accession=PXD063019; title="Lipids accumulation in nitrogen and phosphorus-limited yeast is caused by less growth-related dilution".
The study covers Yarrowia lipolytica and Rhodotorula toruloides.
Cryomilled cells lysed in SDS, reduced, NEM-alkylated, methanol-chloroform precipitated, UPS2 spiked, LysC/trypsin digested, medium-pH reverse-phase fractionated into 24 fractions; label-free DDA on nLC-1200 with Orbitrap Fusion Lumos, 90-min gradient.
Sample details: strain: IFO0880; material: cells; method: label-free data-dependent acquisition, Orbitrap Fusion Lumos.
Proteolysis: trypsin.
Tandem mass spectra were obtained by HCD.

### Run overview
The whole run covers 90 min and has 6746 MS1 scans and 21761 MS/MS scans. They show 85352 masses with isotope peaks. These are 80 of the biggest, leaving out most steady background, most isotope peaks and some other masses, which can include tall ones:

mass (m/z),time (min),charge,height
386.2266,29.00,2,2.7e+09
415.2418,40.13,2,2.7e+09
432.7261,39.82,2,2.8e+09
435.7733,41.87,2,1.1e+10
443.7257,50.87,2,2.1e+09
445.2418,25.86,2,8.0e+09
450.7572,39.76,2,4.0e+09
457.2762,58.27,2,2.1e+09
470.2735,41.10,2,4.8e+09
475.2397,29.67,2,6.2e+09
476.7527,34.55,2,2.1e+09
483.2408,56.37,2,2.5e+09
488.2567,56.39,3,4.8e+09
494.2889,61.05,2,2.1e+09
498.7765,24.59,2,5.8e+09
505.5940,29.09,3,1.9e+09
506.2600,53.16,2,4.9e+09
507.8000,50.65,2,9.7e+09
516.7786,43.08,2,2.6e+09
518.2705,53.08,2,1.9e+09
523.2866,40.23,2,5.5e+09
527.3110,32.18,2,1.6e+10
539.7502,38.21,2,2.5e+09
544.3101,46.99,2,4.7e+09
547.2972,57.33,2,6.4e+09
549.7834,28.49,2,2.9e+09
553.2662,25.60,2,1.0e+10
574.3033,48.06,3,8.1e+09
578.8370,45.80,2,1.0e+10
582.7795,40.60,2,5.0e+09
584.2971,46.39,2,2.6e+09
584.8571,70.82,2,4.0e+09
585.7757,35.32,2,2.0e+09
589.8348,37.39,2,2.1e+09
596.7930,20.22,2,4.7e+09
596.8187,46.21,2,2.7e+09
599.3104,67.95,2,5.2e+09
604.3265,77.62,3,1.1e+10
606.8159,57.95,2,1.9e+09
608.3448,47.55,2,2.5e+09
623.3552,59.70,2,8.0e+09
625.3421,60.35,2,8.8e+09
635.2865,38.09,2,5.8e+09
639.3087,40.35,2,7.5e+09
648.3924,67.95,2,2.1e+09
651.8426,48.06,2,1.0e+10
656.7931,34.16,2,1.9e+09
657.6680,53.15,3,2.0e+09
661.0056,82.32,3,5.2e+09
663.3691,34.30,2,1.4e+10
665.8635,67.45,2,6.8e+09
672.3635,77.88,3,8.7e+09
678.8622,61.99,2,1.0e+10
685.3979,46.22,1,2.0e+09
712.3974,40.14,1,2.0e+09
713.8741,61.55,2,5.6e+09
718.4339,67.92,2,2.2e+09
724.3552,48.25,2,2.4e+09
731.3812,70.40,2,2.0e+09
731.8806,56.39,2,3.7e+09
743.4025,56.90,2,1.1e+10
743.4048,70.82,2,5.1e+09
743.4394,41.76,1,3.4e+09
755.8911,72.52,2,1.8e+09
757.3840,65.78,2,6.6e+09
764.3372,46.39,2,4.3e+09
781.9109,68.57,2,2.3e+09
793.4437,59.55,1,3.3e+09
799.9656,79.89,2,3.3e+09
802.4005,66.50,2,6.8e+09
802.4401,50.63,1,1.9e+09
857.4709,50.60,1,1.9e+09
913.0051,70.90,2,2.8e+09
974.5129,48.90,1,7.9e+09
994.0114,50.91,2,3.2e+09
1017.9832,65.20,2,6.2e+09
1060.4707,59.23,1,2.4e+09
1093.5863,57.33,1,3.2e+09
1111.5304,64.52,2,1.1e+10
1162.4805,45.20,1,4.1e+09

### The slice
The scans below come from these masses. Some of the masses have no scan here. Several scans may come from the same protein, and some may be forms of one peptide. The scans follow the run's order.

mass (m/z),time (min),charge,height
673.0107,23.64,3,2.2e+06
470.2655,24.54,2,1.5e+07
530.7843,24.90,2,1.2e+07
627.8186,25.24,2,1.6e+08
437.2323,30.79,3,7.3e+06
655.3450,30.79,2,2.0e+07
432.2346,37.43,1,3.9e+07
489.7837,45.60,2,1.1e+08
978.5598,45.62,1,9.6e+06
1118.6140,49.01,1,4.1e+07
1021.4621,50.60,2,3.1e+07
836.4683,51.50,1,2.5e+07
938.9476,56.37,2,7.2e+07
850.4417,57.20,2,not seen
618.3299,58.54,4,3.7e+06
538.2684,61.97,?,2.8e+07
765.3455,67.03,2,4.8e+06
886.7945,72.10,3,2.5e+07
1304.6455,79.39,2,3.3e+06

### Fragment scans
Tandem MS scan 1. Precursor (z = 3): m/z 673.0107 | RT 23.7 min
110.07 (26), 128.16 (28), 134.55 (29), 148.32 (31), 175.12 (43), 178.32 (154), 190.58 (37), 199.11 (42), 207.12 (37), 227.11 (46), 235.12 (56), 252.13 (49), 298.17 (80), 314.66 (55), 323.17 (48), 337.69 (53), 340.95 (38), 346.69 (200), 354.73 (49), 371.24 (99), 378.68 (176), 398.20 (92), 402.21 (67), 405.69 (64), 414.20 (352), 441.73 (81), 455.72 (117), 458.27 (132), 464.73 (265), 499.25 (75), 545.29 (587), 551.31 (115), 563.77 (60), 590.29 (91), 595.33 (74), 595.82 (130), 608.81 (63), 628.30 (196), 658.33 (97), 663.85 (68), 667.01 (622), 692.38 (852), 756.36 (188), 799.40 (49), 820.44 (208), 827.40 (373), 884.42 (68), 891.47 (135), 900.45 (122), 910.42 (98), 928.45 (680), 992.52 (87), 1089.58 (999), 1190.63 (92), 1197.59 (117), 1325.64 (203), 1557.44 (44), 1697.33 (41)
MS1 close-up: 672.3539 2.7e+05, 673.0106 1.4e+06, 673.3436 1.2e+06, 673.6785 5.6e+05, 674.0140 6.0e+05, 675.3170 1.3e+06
Peaks accounted for:
175.12	y1 +R
371.24	y3 +PV
458.27	y4 +S
595.33	y5 +H
298.17	y5^2
692.38	y6 +P
346.69	y6^2
820.44	y7 +Q
891.47	y8 +A
992.52	y9 +T
1089.58	y10 +P
545.29	y10^2
1190.63	y11 +T
595.82	y11^2
499.25	b5
628.30	b6 +E
314.66	b6^2
756.36	b7 +Q
378.68	b7^2
827.40	b8 +A
414.20	b8^2
928.45	b9 +T
464.73	b9^2
563.77	b11^2 +PT
1197.59	b12 +A
1325.64	b13 +Q
337.69	y6-H2O^2
402.21	y7-NH3^2
227.11	b2-NH3
405.69	b8-NH3^2
455.72	b9-H2O^2
590.29	b12-H2O^2
799.40	a8
900.45	a9
667.01	parent-H2O^3
199.11	int TP
207.12	int PH-CO
235.12	int PH
398.20	int QATP
110.07	imm H
Candidate: SRSPAEQATPTAQPHSPVR (prob. 0.99)

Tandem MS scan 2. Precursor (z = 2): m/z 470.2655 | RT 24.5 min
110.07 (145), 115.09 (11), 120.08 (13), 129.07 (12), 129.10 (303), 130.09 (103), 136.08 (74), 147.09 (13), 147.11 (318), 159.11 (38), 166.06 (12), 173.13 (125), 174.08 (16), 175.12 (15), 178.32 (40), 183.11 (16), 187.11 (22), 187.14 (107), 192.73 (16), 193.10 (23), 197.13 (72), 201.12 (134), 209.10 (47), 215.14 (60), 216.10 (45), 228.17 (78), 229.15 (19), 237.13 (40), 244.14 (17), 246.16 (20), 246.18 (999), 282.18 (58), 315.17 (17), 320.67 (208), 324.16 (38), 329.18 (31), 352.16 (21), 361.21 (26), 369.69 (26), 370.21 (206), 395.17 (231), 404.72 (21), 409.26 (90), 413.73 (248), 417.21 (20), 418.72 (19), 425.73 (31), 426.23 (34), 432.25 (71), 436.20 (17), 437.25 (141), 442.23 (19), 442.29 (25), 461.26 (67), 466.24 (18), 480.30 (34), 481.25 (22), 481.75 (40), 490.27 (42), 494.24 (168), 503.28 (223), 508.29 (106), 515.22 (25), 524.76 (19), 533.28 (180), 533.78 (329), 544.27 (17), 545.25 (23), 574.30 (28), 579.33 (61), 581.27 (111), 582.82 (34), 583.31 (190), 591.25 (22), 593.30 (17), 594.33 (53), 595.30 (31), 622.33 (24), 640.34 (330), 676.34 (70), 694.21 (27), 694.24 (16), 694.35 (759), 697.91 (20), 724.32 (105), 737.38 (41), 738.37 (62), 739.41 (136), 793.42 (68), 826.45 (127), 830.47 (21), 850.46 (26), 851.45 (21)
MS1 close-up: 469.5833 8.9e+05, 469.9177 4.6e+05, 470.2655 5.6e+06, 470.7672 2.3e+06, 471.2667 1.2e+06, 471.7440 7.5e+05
Peaks accounted for:
147.11	y1 +K
246.18	y2 +V
361.21	y3 +D
432.25	y4 +A
503.28	y5 +A
640.34	y6 +H
320.67	y6^2
739.41	y7 +V
370.21	y7^2
826.45	y8 +S
413.73	y8^2
201.12	b2 +LS
437.25	b4 +VH
508.29	b5 +A
579.33	b6 +A
694.35	b7 +D
793.42	b8 +V
129.10	y1-H2O
130.09	y1-NH3
228.17	y2-H2O
229.15	y2-NH3
622.33	y6-H2O
404.72	y8-H2O^2
183.11	b2-H2O
282.18	b3-H2O
676.34	b7-H2O
173.13	a2
409.26	a4
480.30	a5
461.26	parent-H2O^2
159.11	int SV-CO
187.11	int SV
209.10	int HA
237.13	int VH
324.16	int SVH
395.17	int HAAD
110.07	imm H
Candidate: LSVHAADVK (prob. 0.99)

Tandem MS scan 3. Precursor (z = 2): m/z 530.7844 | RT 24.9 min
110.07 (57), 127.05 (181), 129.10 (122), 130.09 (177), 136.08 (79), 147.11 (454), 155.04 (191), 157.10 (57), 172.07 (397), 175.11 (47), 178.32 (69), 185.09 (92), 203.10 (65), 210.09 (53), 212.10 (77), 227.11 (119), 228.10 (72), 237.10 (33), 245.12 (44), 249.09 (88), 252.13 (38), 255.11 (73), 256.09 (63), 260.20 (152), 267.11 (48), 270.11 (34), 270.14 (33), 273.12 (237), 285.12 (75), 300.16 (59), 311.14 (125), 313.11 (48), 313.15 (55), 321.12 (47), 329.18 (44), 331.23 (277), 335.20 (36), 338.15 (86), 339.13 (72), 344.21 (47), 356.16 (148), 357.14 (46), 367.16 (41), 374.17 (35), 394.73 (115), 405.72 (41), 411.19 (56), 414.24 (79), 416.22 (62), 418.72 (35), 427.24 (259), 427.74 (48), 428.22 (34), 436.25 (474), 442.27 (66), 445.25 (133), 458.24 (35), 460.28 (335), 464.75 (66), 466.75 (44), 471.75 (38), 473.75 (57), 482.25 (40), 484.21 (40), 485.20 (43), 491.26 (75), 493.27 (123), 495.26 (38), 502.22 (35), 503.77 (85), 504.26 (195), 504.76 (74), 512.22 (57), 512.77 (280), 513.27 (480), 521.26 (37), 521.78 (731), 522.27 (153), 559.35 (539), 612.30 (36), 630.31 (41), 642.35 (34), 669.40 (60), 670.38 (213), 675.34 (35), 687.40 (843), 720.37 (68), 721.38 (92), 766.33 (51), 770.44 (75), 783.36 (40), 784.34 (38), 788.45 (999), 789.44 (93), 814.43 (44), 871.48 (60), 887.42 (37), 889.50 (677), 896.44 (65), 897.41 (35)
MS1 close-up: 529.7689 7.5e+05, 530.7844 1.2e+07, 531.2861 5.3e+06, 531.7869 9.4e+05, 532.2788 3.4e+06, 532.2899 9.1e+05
Peaks accounted for:
147.11	y1 +K
260.20	y2 +I
331.23	y3 +A
460.28	y4 +Q[+0.9840]
559.35	y5 +V
687.40	y6 +Q
344.21	y6^2
788.45	y7 +T
394.73	y7^2
889.50	y8 +T
445.25	y8^2
172.07	b2 +GN
273.12	b3 +T
374.17	b4 +T
502.22	b5 +Q
129.10	y1-H2O
130.09	y1-NH3
442.27	y4-H2O
670.38	y6-NH3
770.44	y7-H2O
871.48	y8-H2O
436.25	y8-H2O^2
493.27	y9-H2O^2
155.04	b2-NH3
255.11	b3-H2O
256.09	b3-NH3
356.16	b4-H2O
357.14	b4-NH3
484.21	b5-H2O
485.20	b5-NH3
783.36	b8-H2O
784.34	b8-NH3
896.44	b9-H2O
245.12	a3
521.78	parent-H2O^2
522.27	parent-NH3^2
175.11	int TT-CO
185.09	int TT-H2O
203.10	int TT
300.16	int VQ[+0.9840]A
329.18	int TQV
428.22	int QVQ[+0.9840]A
Candidate: GNTTQVQ[+0.9840]AIK (prob. 0.99)

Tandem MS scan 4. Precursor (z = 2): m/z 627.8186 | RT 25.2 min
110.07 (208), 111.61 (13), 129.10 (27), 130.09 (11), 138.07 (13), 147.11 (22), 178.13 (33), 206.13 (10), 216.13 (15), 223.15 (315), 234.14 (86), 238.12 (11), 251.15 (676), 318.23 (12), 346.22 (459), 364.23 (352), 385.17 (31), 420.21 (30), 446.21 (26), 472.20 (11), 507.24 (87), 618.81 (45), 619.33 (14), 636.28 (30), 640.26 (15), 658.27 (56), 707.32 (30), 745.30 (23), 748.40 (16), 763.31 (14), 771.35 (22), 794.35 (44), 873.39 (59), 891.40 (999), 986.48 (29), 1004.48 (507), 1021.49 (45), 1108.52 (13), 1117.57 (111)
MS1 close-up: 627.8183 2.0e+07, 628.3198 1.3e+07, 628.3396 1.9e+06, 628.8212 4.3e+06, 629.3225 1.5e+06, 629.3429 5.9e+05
Peaks accounted for:
147.11	y1 +K
234.14	y2 +S
420.21	y4 +GE
507.24	y5 +S
636.28	y6 +E
707.32	y7 +A
794.35	y8 +S
891.40	y9 +P
446.21	y9^2
1004.48	y10 +I
1117.57	y11 +L
251.15	b2 +HL
364.23	b3 +I
748.40	b7
1021.49	b10 +SGE
1108.52	b11 +S
129.10	y1-H2O
130.09	y1-NH3
216.13	y2-H2O
873.39	y9-H2O
986.48	y10-H2O
346.22	b3-H2O
223.15	a2
618.81	parent-H2O^2
385.17	int PSAE
472.20	int PSAES
110.07	imm H
Candidate: HLIPSAESGESK (prob. 0.99)

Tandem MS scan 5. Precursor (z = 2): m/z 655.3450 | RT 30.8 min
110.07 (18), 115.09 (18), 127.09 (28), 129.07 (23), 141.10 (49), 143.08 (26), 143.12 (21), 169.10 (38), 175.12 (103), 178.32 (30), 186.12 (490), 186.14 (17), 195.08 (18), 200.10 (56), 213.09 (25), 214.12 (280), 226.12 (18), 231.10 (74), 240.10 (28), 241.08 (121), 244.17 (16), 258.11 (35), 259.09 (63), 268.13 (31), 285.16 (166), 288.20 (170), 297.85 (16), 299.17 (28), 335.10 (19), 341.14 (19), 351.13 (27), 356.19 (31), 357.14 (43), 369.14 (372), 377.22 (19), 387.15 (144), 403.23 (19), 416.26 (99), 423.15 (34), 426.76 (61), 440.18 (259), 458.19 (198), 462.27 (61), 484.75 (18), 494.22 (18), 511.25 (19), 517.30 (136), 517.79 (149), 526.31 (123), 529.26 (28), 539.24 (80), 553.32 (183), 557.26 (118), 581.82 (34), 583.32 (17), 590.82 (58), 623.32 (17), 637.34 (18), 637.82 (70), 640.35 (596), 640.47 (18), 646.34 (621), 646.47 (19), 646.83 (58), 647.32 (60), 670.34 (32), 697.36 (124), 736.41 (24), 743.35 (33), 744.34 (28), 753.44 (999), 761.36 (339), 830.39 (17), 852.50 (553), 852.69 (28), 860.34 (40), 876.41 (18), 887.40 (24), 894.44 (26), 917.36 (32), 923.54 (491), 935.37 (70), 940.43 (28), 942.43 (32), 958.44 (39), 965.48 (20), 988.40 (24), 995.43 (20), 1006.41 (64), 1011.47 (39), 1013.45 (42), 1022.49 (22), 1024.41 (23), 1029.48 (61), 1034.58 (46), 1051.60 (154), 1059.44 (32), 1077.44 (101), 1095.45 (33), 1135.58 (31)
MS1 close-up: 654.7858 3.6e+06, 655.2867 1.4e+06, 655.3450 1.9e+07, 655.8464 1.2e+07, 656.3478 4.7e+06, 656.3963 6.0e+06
Peaks accounted for:
175.12	y1 +R
288.20	y2 +L
416.26	y3 +Q
553.32	y4 +H
640.35	y5 +S
753.44	y6 +L
377.22	y6^2
852.50	y7 +V
426.76	y7^2
923.54	y8 +A
462.27	y8^2
1051.60	y9 +Q
526.31	y9^2
590.82	y10^2 +E
259.09	b2 +EE
387.15	b3 +Q
458.19	b4 +A
557.26	b5 +V
670.34	b6 +L
894.44	b8 +SH
1022.49	b9 +Q
1135.58	b10 +L
623.32	y5-NH3
736.41	y6-NH3
1034.58	y9-NH3
517.30	y9-H2O^2
517.79	y9-NH3^2
581.82	y10-H2O^2
241.08	b2-H2O
369.14	b3-H2O
440.18	b4-H2O
539.24	b5-H2O
876.41	b8-H2O
231.10	a2
529.26	a5
646.34	parent-H2O^2
646.83	parent-NH3^2
200.10	int QA
240.10	int EQ-H2O
258.11	int EQ
299.17	int QAV
110.07	imm H
Candidate: EEQAVLSHQLR (prob. 0.99)

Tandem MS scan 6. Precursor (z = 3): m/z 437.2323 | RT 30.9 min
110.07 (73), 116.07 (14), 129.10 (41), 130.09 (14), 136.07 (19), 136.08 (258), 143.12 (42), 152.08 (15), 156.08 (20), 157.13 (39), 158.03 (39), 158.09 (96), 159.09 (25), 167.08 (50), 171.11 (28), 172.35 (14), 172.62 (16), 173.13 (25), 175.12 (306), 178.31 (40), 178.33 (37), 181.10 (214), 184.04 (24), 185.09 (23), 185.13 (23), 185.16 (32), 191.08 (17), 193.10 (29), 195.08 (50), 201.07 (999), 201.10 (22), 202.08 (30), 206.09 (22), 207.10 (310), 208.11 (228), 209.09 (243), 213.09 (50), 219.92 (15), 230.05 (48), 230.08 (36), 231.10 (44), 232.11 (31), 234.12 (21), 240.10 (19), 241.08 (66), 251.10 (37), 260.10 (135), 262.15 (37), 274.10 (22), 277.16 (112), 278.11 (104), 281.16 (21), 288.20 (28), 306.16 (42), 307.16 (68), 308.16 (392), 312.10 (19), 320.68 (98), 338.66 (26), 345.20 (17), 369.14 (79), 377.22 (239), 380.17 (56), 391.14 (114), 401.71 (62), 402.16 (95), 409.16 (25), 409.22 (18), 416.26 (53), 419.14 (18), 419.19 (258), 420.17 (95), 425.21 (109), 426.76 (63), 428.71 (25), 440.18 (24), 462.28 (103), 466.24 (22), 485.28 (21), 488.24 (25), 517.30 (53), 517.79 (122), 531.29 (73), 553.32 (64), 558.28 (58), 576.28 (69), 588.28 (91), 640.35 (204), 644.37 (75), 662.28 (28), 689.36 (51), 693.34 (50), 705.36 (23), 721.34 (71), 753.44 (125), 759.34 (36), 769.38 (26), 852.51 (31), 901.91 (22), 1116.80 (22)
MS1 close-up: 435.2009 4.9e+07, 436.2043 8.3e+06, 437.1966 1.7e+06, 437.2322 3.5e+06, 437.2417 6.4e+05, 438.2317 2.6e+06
The same neutral mass as scan 5, in a different charge state and at about the same time. Shared peaks include scan 5's y3, y4, y5, y6, y6^2, y7, y7^2 and y8^2.
Peaks accounted for:
175.12	y1 +R
288.20	y2 +L
416.26	y3 +Q
553.32	y4 +H
277.16	y4^2
640.35	y5 +S
320.68	y5^2
753.44	y6 +L
377.22	y6^2
852.51	y7 +V
426.76	y7^2
462.28	y8^2 +A
158.09	y1-NH3
517.30	y9-H2O^2
517.79	y9-NH3^2
241.08	b2-H2O
369.14	b3-H2O
440.18	b4-H2O
231.10	a2
466.24	int LSHQ
110.07	imm H
Candidate: EEQAVLSHQLR (prob. 0.99)

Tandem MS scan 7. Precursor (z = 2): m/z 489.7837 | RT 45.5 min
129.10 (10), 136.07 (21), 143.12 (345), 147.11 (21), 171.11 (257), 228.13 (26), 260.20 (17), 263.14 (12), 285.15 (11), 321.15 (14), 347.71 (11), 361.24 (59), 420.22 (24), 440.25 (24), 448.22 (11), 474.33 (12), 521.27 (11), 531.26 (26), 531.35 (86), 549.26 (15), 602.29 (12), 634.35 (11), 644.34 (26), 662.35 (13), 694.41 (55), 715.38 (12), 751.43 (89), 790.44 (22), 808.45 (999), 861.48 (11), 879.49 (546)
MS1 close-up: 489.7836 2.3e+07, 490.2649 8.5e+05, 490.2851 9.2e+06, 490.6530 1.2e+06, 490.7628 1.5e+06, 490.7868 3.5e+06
Peaks accounted for:
147.11	y1 +K
260.20	y2 +L
361.24	y3 +T
474.33	y4 +L
531.35	y5 +G
694.41	y6 +Y
347.71	y6^2
751.43	y7 +G
808.45	y8 +G
879.49	y9 +A
440.25	y9^2
171.11	b2 +VA
228.13	b3 +G
285.15	b4 +G
448.22	b5 +Y
129.10	y1-H2O
790.44	y8-H2O
861.48	y9-H2O
143.12	a2
420.22	a5
136.07	imm Y
Candidate: VAGGYGLTLK (prob. 0.99)

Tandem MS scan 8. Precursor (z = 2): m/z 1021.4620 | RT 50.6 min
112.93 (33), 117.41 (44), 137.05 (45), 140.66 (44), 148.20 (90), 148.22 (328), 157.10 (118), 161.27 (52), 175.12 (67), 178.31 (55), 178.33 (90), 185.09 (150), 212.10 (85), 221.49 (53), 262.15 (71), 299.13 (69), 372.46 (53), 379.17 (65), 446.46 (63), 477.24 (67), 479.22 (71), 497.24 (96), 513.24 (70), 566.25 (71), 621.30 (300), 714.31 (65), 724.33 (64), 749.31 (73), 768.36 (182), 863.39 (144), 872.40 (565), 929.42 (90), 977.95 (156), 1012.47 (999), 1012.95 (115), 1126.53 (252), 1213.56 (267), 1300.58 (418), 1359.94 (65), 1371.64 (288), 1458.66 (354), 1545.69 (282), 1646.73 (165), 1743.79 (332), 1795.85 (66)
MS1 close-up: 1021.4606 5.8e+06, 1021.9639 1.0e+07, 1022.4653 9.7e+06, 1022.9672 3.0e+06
Peaks accounted for:
175.12	y1 +R
262.15	y2 +S
477.24	y5 +SGA
621.30	y7 +GS
768.36	y8 +F
1012.47	y10 +PF
1126.53	y11 +N
1213.56	y12 +S
1300.58	y13 +S
1371.64	y14 +A
1458.66	y15 +S
1545.69	y16 +S
1646.73	y17 +T
1743.79	y18 +P
872.40	y18^2
929.42	y19^2 +N
977.95	y20^2 +P
185.09	b2 +SP
299.13	b3 +N
497.24	b5 +PT
863.39	y18-H2O^2
379.17	b4-NH3
479.22	b5-H2O
566.25	b6-H2O
724.33	b8-H2O
157.10	a2
1012.95	parent-NH3^2
212.10	int PN
Candidate: SPNPTSSASSNPFFGSSGASR (prob. 0.99)

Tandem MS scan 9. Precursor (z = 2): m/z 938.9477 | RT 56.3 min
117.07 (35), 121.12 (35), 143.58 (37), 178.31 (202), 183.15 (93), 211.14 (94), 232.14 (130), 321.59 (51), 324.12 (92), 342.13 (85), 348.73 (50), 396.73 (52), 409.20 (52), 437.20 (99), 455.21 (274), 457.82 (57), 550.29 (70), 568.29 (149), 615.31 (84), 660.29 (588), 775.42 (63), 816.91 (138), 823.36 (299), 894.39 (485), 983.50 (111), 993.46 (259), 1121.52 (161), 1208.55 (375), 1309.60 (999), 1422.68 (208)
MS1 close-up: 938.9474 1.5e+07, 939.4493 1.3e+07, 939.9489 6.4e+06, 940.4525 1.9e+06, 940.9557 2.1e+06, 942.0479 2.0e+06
Peaks accounted for:
232.14	y2 +GR
660.29	y6
823.36	y7 +Y
894.39	y8 +A
993.46	y9 +V
1121.52	y10 +Q
1208.55	y11 +S
1309.60	y12 +T
1422.68	y13 +I
816.91	y15^2 +PL
342.13	b3 +EDP
455.21	b4 +L
568.29	b5 +I
983.50	b9
324.12	b3-H2O
437.20	b4-H2O
183.15	int PL-CO
211.14	int PL
Candidate: EDPLITSQVAYPSEDGR (prob. 0.99)

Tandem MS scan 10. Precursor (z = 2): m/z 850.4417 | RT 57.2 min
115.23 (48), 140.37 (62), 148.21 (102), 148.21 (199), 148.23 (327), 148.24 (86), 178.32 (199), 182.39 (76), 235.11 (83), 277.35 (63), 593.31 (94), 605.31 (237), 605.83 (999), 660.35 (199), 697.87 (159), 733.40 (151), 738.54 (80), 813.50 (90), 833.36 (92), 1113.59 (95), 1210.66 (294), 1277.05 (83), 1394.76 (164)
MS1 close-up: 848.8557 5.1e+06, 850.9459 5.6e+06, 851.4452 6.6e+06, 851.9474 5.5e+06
Peaks accounted for:
660.35	y6
1113.59	y11
1210.66	y12 +P
605.83	y12^2
1394.76	y14 +PS
697.87	y14^2
733.40	y15^2 +A
235.11	b2 +YA
Candidate: YAAPSPPTAALPAPGYR (prob. 0.90)

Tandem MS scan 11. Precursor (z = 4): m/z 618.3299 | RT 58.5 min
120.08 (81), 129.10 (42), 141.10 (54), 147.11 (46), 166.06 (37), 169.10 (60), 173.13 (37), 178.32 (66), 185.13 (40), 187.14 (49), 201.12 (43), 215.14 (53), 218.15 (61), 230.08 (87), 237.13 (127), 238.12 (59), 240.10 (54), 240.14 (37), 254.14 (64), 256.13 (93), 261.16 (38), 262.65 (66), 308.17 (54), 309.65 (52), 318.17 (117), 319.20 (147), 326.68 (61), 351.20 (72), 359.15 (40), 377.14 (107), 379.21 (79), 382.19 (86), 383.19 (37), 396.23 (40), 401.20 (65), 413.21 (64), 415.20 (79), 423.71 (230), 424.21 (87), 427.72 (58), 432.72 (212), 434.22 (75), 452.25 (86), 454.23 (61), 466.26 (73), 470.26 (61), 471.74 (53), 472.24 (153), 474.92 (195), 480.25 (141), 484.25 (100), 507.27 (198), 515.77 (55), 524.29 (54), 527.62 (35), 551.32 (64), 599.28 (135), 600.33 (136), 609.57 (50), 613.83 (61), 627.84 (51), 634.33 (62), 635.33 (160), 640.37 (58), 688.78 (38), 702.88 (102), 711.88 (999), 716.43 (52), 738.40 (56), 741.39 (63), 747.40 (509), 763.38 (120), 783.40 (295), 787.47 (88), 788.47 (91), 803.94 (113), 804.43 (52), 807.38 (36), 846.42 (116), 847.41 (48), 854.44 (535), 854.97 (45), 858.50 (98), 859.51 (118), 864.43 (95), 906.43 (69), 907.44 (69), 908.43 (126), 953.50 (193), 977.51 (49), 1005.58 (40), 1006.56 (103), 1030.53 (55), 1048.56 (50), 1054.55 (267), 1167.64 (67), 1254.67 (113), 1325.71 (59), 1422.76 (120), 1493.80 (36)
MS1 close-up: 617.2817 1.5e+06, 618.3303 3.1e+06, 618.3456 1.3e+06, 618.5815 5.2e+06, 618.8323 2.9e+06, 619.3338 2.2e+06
Peaks accounted for:
147.11	y1 +K
413.21	y3 +HE
484.25	y4 +A
599.28	y5 +D
783.40	y7 +AL
854.44	y8 +A
427.72	y8^2
953.50	y9 +V
1054.55	y10 +T
1167.64	y11 +L
1254.67	y12 +S
627.84	y12^2
1325.71	y13 +A
1422.76	y14 +P
711.88	y14^2
474.92	y14^3
1493.80	y15 +A
747.40	y15^2
803.94	y16^2 +L
237.13	b2 +VH
308.17	b3 +A
379.21	b4 +A
507.27	b5 +Q
254.14	b5^2
635.33	b6 +Q
318.17	b6^2
763.38	b7 +Q
382.19	b7^2
864.43	b8 +T
432.72	b8^2
977.51	b9 +L
1048.56	b10 +A
129.10	y1-H2O
702.88	y14-H2O^2
738.40	y15-H2O^2
309.65	b6-NH3^2
846.42	b8-H2O
423.71	b8-H2O^2
424.21	b8-NH3^2
480.25	b9-H2O^2
1030.53	b10-H2O
515.77	b10-H2O^2
613.83	parent-H2O^4
141.10	int AP-CO
169.10	int AP
173.13	int SL-CO
185.13	int LA
187.14	int TL-CO
201.12	int SL
215.14	int TL
238.12	int PAS-H2O
240.14	int APA
256.13	int PAS
470.26	int PASLT
Candidate: VHAAQQQTLAPASLTVAALDAHEK (prob. 0.99)

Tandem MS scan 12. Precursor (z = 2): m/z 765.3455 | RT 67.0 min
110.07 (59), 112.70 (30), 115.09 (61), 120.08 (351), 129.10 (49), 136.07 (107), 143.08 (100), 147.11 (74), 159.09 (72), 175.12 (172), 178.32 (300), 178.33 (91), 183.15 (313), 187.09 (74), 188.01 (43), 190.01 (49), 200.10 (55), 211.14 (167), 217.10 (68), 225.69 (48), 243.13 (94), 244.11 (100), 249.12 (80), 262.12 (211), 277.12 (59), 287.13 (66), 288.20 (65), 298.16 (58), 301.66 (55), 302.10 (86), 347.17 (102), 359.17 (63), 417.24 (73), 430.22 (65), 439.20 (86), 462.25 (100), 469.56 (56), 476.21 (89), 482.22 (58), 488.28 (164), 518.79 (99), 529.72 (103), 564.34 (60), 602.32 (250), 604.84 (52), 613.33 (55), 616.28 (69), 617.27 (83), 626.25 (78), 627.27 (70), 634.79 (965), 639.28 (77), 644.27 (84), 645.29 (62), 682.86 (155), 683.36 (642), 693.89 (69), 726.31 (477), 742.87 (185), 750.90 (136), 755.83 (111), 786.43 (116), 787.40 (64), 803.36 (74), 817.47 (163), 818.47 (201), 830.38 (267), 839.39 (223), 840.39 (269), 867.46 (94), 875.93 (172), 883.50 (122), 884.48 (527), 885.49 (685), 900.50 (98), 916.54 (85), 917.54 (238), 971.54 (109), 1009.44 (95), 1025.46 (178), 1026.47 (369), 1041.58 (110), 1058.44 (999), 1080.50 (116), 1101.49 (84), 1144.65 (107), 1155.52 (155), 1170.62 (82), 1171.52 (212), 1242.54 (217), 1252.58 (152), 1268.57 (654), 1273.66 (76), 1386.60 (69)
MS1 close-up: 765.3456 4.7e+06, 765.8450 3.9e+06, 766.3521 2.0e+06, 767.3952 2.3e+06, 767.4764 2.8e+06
Peaks accounted for:
175.12	y1 +R
602.32	y6
301.66	y6^2
830.38	y7 +C[+125.0477]
1058.44	y8 +C[+125.0477]
529.72	y8^2
1171.52	y9 +I
1268.57	y10 +P
634.79	y10^2
262.12	b2 +FN
244.11	b2-H2O
439.20	int PIC[+125.0477]
120.08	imm F
Candidate: FNPIC[+125.0477]C[+125.0477]PATASR (prob. 0.95)

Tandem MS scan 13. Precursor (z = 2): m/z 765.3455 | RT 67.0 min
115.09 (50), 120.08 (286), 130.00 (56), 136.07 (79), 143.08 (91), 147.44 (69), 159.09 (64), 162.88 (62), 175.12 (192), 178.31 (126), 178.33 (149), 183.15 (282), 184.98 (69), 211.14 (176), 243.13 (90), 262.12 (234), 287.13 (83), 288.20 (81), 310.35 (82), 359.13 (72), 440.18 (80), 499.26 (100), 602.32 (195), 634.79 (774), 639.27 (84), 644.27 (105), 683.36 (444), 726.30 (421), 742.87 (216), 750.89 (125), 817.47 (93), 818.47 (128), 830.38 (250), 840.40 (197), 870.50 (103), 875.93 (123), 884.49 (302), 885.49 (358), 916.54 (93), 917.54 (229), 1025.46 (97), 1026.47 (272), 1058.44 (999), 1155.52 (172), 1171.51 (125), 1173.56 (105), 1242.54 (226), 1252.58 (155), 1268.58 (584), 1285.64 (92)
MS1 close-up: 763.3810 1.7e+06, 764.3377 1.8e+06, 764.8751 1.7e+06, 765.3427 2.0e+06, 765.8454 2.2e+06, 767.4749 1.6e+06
Same precursor as scan 12 and at about the same time. Recurring here: scan 12's b2, y1, y6, y7, y8, y10 and y10^2.
Peaks accounted for:
175.12	y1 +R
602.32	y6
830.38	y7 +C[+125.0477]
1058.44	y8 +C[+125.0477]
1268.58	y10 +PI
634.79	y10^2
262.12	b2 +FN
120.08	imm F
Candidate: FNPIC[+125.0477]C[+125.0477]PATASR (prob. 0.98)

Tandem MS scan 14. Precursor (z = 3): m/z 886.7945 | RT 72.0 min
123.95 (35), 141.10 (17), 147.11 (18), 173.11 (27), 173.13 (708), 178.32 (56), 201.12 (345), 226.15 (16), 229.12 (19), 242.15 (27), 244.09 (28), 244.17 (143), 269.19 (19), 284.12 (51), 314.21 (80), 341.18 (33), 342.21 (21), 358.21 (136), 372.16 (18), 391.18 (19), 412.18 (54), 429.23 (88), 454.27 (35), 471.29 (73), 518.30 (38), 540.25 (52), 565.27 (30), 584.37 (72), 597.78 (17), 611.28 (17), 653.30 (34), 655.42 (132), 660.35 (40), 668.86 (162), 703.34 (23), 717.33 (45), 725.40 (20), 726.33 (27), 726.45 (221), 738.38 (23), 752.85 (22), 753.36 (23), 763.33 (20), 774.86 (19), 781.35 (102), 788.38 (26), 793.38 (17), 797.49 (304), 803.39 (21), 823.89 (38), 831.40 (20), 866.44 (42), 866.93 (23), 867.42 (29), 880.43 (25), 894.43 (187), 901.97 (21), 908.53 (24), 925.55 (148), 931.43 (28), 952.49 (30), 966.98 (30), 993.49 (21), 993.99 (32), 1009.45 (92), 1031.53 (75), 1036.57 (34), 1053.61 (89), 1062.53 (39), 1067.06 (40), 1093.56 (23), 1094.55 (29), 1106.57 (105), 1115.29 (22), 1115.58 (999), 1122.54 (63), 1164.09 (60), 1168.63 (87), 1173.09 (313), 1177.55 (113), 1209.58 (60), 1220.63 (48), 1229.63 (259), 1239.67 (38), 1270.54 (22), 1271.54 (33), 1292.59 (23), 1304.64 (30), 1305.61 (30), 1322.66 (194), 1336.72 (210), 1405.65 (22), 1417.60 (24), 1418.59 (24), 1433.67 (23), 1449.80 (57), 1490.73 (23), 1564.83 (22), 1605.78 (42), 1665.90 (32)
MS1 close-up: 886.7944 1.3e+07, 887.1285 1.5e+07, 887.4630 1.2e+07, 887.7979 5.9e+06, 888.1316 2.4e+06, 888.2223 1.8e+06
Peaks accounted for:
147.11	y1 +K
244.17	y2 +P
358.21	y3 +N
471.29	y4 +L
584.37	y5 +L
655.42	y6 +A
726.45	y7 +A
797.49	y8 +A
925.55	y9 +Q
1053.61	y10 +Q
1168.63	y11 +D
1239.67	y12 +A
1336.72	y13 +P
668.86	y13^2
1449.80	y14 +L
725.40	y14^2
1564.83	y15 +D
1665.90	y16 +T
901.97	y17^2 +H
952.49	y18^2 +T
1031.53	y20^2 +GT
1067.06	y21^2 +A
1115.58	y22^2 +P
1173.09	y23^2 +D
1229.63	y24^2 +L
201.12	b2 +SI
314.21	b3 +L
429.23	b4 +D
993.49	b10
1094.55	b11 +T
1209.58	b12 +D
1322.66	b13 +L
1490.73	b15 +PA
1605.78	b16 +D
803.39	b16^2
867.42	b17^2 +Q
966.98	b19^2 +QA
226.15	y2-H2O
341.18	y3-NH3
454.27	y4-NH3
908.53	y9-NH3
1036.57	y10-NH3
660.35	y13-NH3^2
1106.57	y22-H2O^2
1164.09	y23-H2O^2
1220.63	y24-H2O^2
1304.64	b13-H2O
173.13	a2
229.12	int LD
244.09	int DQ
284.12	int DPA
342.21	int ILD
412.18	int PADQ
565.27	int PAGTTH
611.28	int PADQQA
Candidate: SILDPAGTTHTDLPADQQAAALLNPK (prob. 0.99)

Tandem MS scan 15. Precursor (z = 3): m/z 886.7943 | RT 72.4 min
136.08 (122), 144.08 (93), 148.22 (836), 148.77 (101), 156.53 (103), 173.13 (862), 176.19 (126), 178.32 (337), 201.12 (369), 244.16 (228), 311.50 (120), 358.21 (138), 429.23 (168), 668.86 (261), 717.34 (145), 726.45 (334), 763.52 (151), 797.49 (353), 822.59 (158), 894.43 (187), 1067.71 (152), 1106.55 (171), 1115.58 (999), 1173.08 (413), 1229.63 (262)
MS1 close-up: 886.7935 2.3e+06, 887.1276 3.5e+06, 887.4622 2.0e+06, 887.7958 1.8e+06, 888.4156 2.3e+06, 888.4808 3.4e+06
The same precursor as scan 14 and at about the same time. Recurring here: scan 14's y2, y3, y7, y8, y13^2, y22^2, y23^2 and y24^2.
Peaks accounted for:
244.16	y2 +PK
358.21	y3 +N
726.45	y7
797.49	y8 +A
668.86	y13^2
1115.58	y22^2
1173.08	y23^2 +D
1229.63	y24^2 +L
201.12	b2 +SI
429.23	b4 +LD
1106.55	y22-H2O^2
173.13	a2
Candidate: SILDPAGTTHTDLPADQQAAALLNPK (prob. 0.90)

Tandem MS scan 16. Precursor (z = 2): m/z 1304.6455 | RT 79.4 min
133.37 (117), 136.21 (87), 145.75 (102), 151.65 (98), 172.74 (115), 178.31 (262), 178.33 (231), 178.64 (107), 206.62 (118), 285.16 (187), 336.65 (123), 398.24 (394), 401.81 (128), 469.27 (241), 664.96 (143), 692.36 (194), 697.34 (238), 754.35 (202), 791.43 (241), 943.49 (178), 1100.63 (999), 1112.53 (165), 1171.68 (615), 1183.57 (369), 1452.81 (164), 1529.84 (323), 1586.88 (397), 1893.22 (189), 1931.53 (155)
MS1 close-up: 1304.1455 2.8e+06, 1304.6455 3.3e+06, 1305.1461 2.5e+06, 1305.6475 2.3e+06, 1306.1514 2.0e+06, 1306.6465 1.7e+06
Peaks accounted for: -
Candidate: no peptide assigned

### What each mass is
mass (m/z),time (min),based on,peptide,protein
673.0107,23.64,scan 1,SRSPAEQATPTAQPHSPVR,PIN domain-containing protein (A0A0K3CGD3)
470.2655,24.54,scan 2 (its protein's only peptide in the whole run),LSVHAADVK,RHTO0S13e03092g1_1 (A0A061BIU3) (rests on one peptide)
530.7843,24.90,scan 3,GNTTQVQ[+0.9840]AIK,a variant or close relative of RHTO0S02e05248g1_1 (A0A061APK9)
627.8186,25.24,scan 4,HLIPSAESGESK,RHTO0S02e05248g1_1 (A0A061APK9)
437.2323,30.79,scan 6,EEQAVLSHQLR,SWI5-dependent HO expression protein 3 (A0A2T0A3B5)
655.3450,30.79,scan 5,EEQAVLSHQLR,SWI5-dependent HO expression protein 3 (A0A2T0A3B5)
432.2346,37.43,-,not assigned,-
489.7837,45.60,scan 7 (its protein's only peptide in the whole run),VAGGYGLTLK,MFS transporter (A0A0K3CEZ7) (rests on one peptide)
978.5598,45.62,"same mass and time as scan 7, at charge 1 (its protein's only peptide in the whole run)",VAGGYGLTLK,MFS transporter (A0A0K3CEZ7) (rests on one peptide)
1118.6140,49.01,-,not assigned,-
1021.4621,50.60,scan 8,SPNPTSSASSNPFFGSSGASR,SWI5-dependent HO expression protein 3 (A0A2T0A3B5)
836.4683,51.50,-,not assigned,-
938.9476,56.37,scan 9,EDPLITSQVAYPSEDGR,Proteophosphoglycan ppg4 (A0A0K3CHH3)
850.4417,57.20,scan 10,YAAPSPPTAALPAPGYR,PIN domain-containing protein (A0A0K3CGD3)
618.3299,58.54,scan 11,VHAAQQQTLAPASLTVAALDAHEK,PIN domain-containing protein (A0A0K3CGD3)
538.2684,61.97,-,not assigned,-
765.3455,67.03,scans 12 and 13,FNPIC[+125.0477]C[+125.0477]PATASR,Proteophosphoglycan ppg4 (A0A0K3CHH3)
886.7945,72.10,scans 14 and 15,SILDPAGTTHTDLPADQQAAALLNPK,Proteophosphoglycan ppg4 (A0A0K3CHH3)
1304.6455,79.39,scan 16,not assigned,-

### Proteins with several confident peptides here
- Scans 1, 10 and 11: 3 peptides of PIN domain-containing protein (FGENESH: predicted gene_3.568, A0A0K3CGD3). These scans cover residues 51-69, 139-155 and 649-672 of its 1482 residues.
- Scans 3 and 4: 2 peptides of RHTO0S02e05248g1_1 (RHTO0S_02e05248g, A0A061APK9) or of its close relatives.
- Scans 5, 6 and 8: 2 peptides of SWI5-dependent HO expression protein 3 (AAT19DRAFT_16414, A0A2T0A3B5). These scans cover residues 55-65 and 239-259 of its 529 residues.
- Scans 9, 12, 13, 14 and 15: 3 peptides of Proteophosphoglycan ppg4 (FGENESH: predicted gene_7.318, A0A0K3CHH3). These scans cover residues 283-308, 792-803 and 813-829 of its 1322 residues.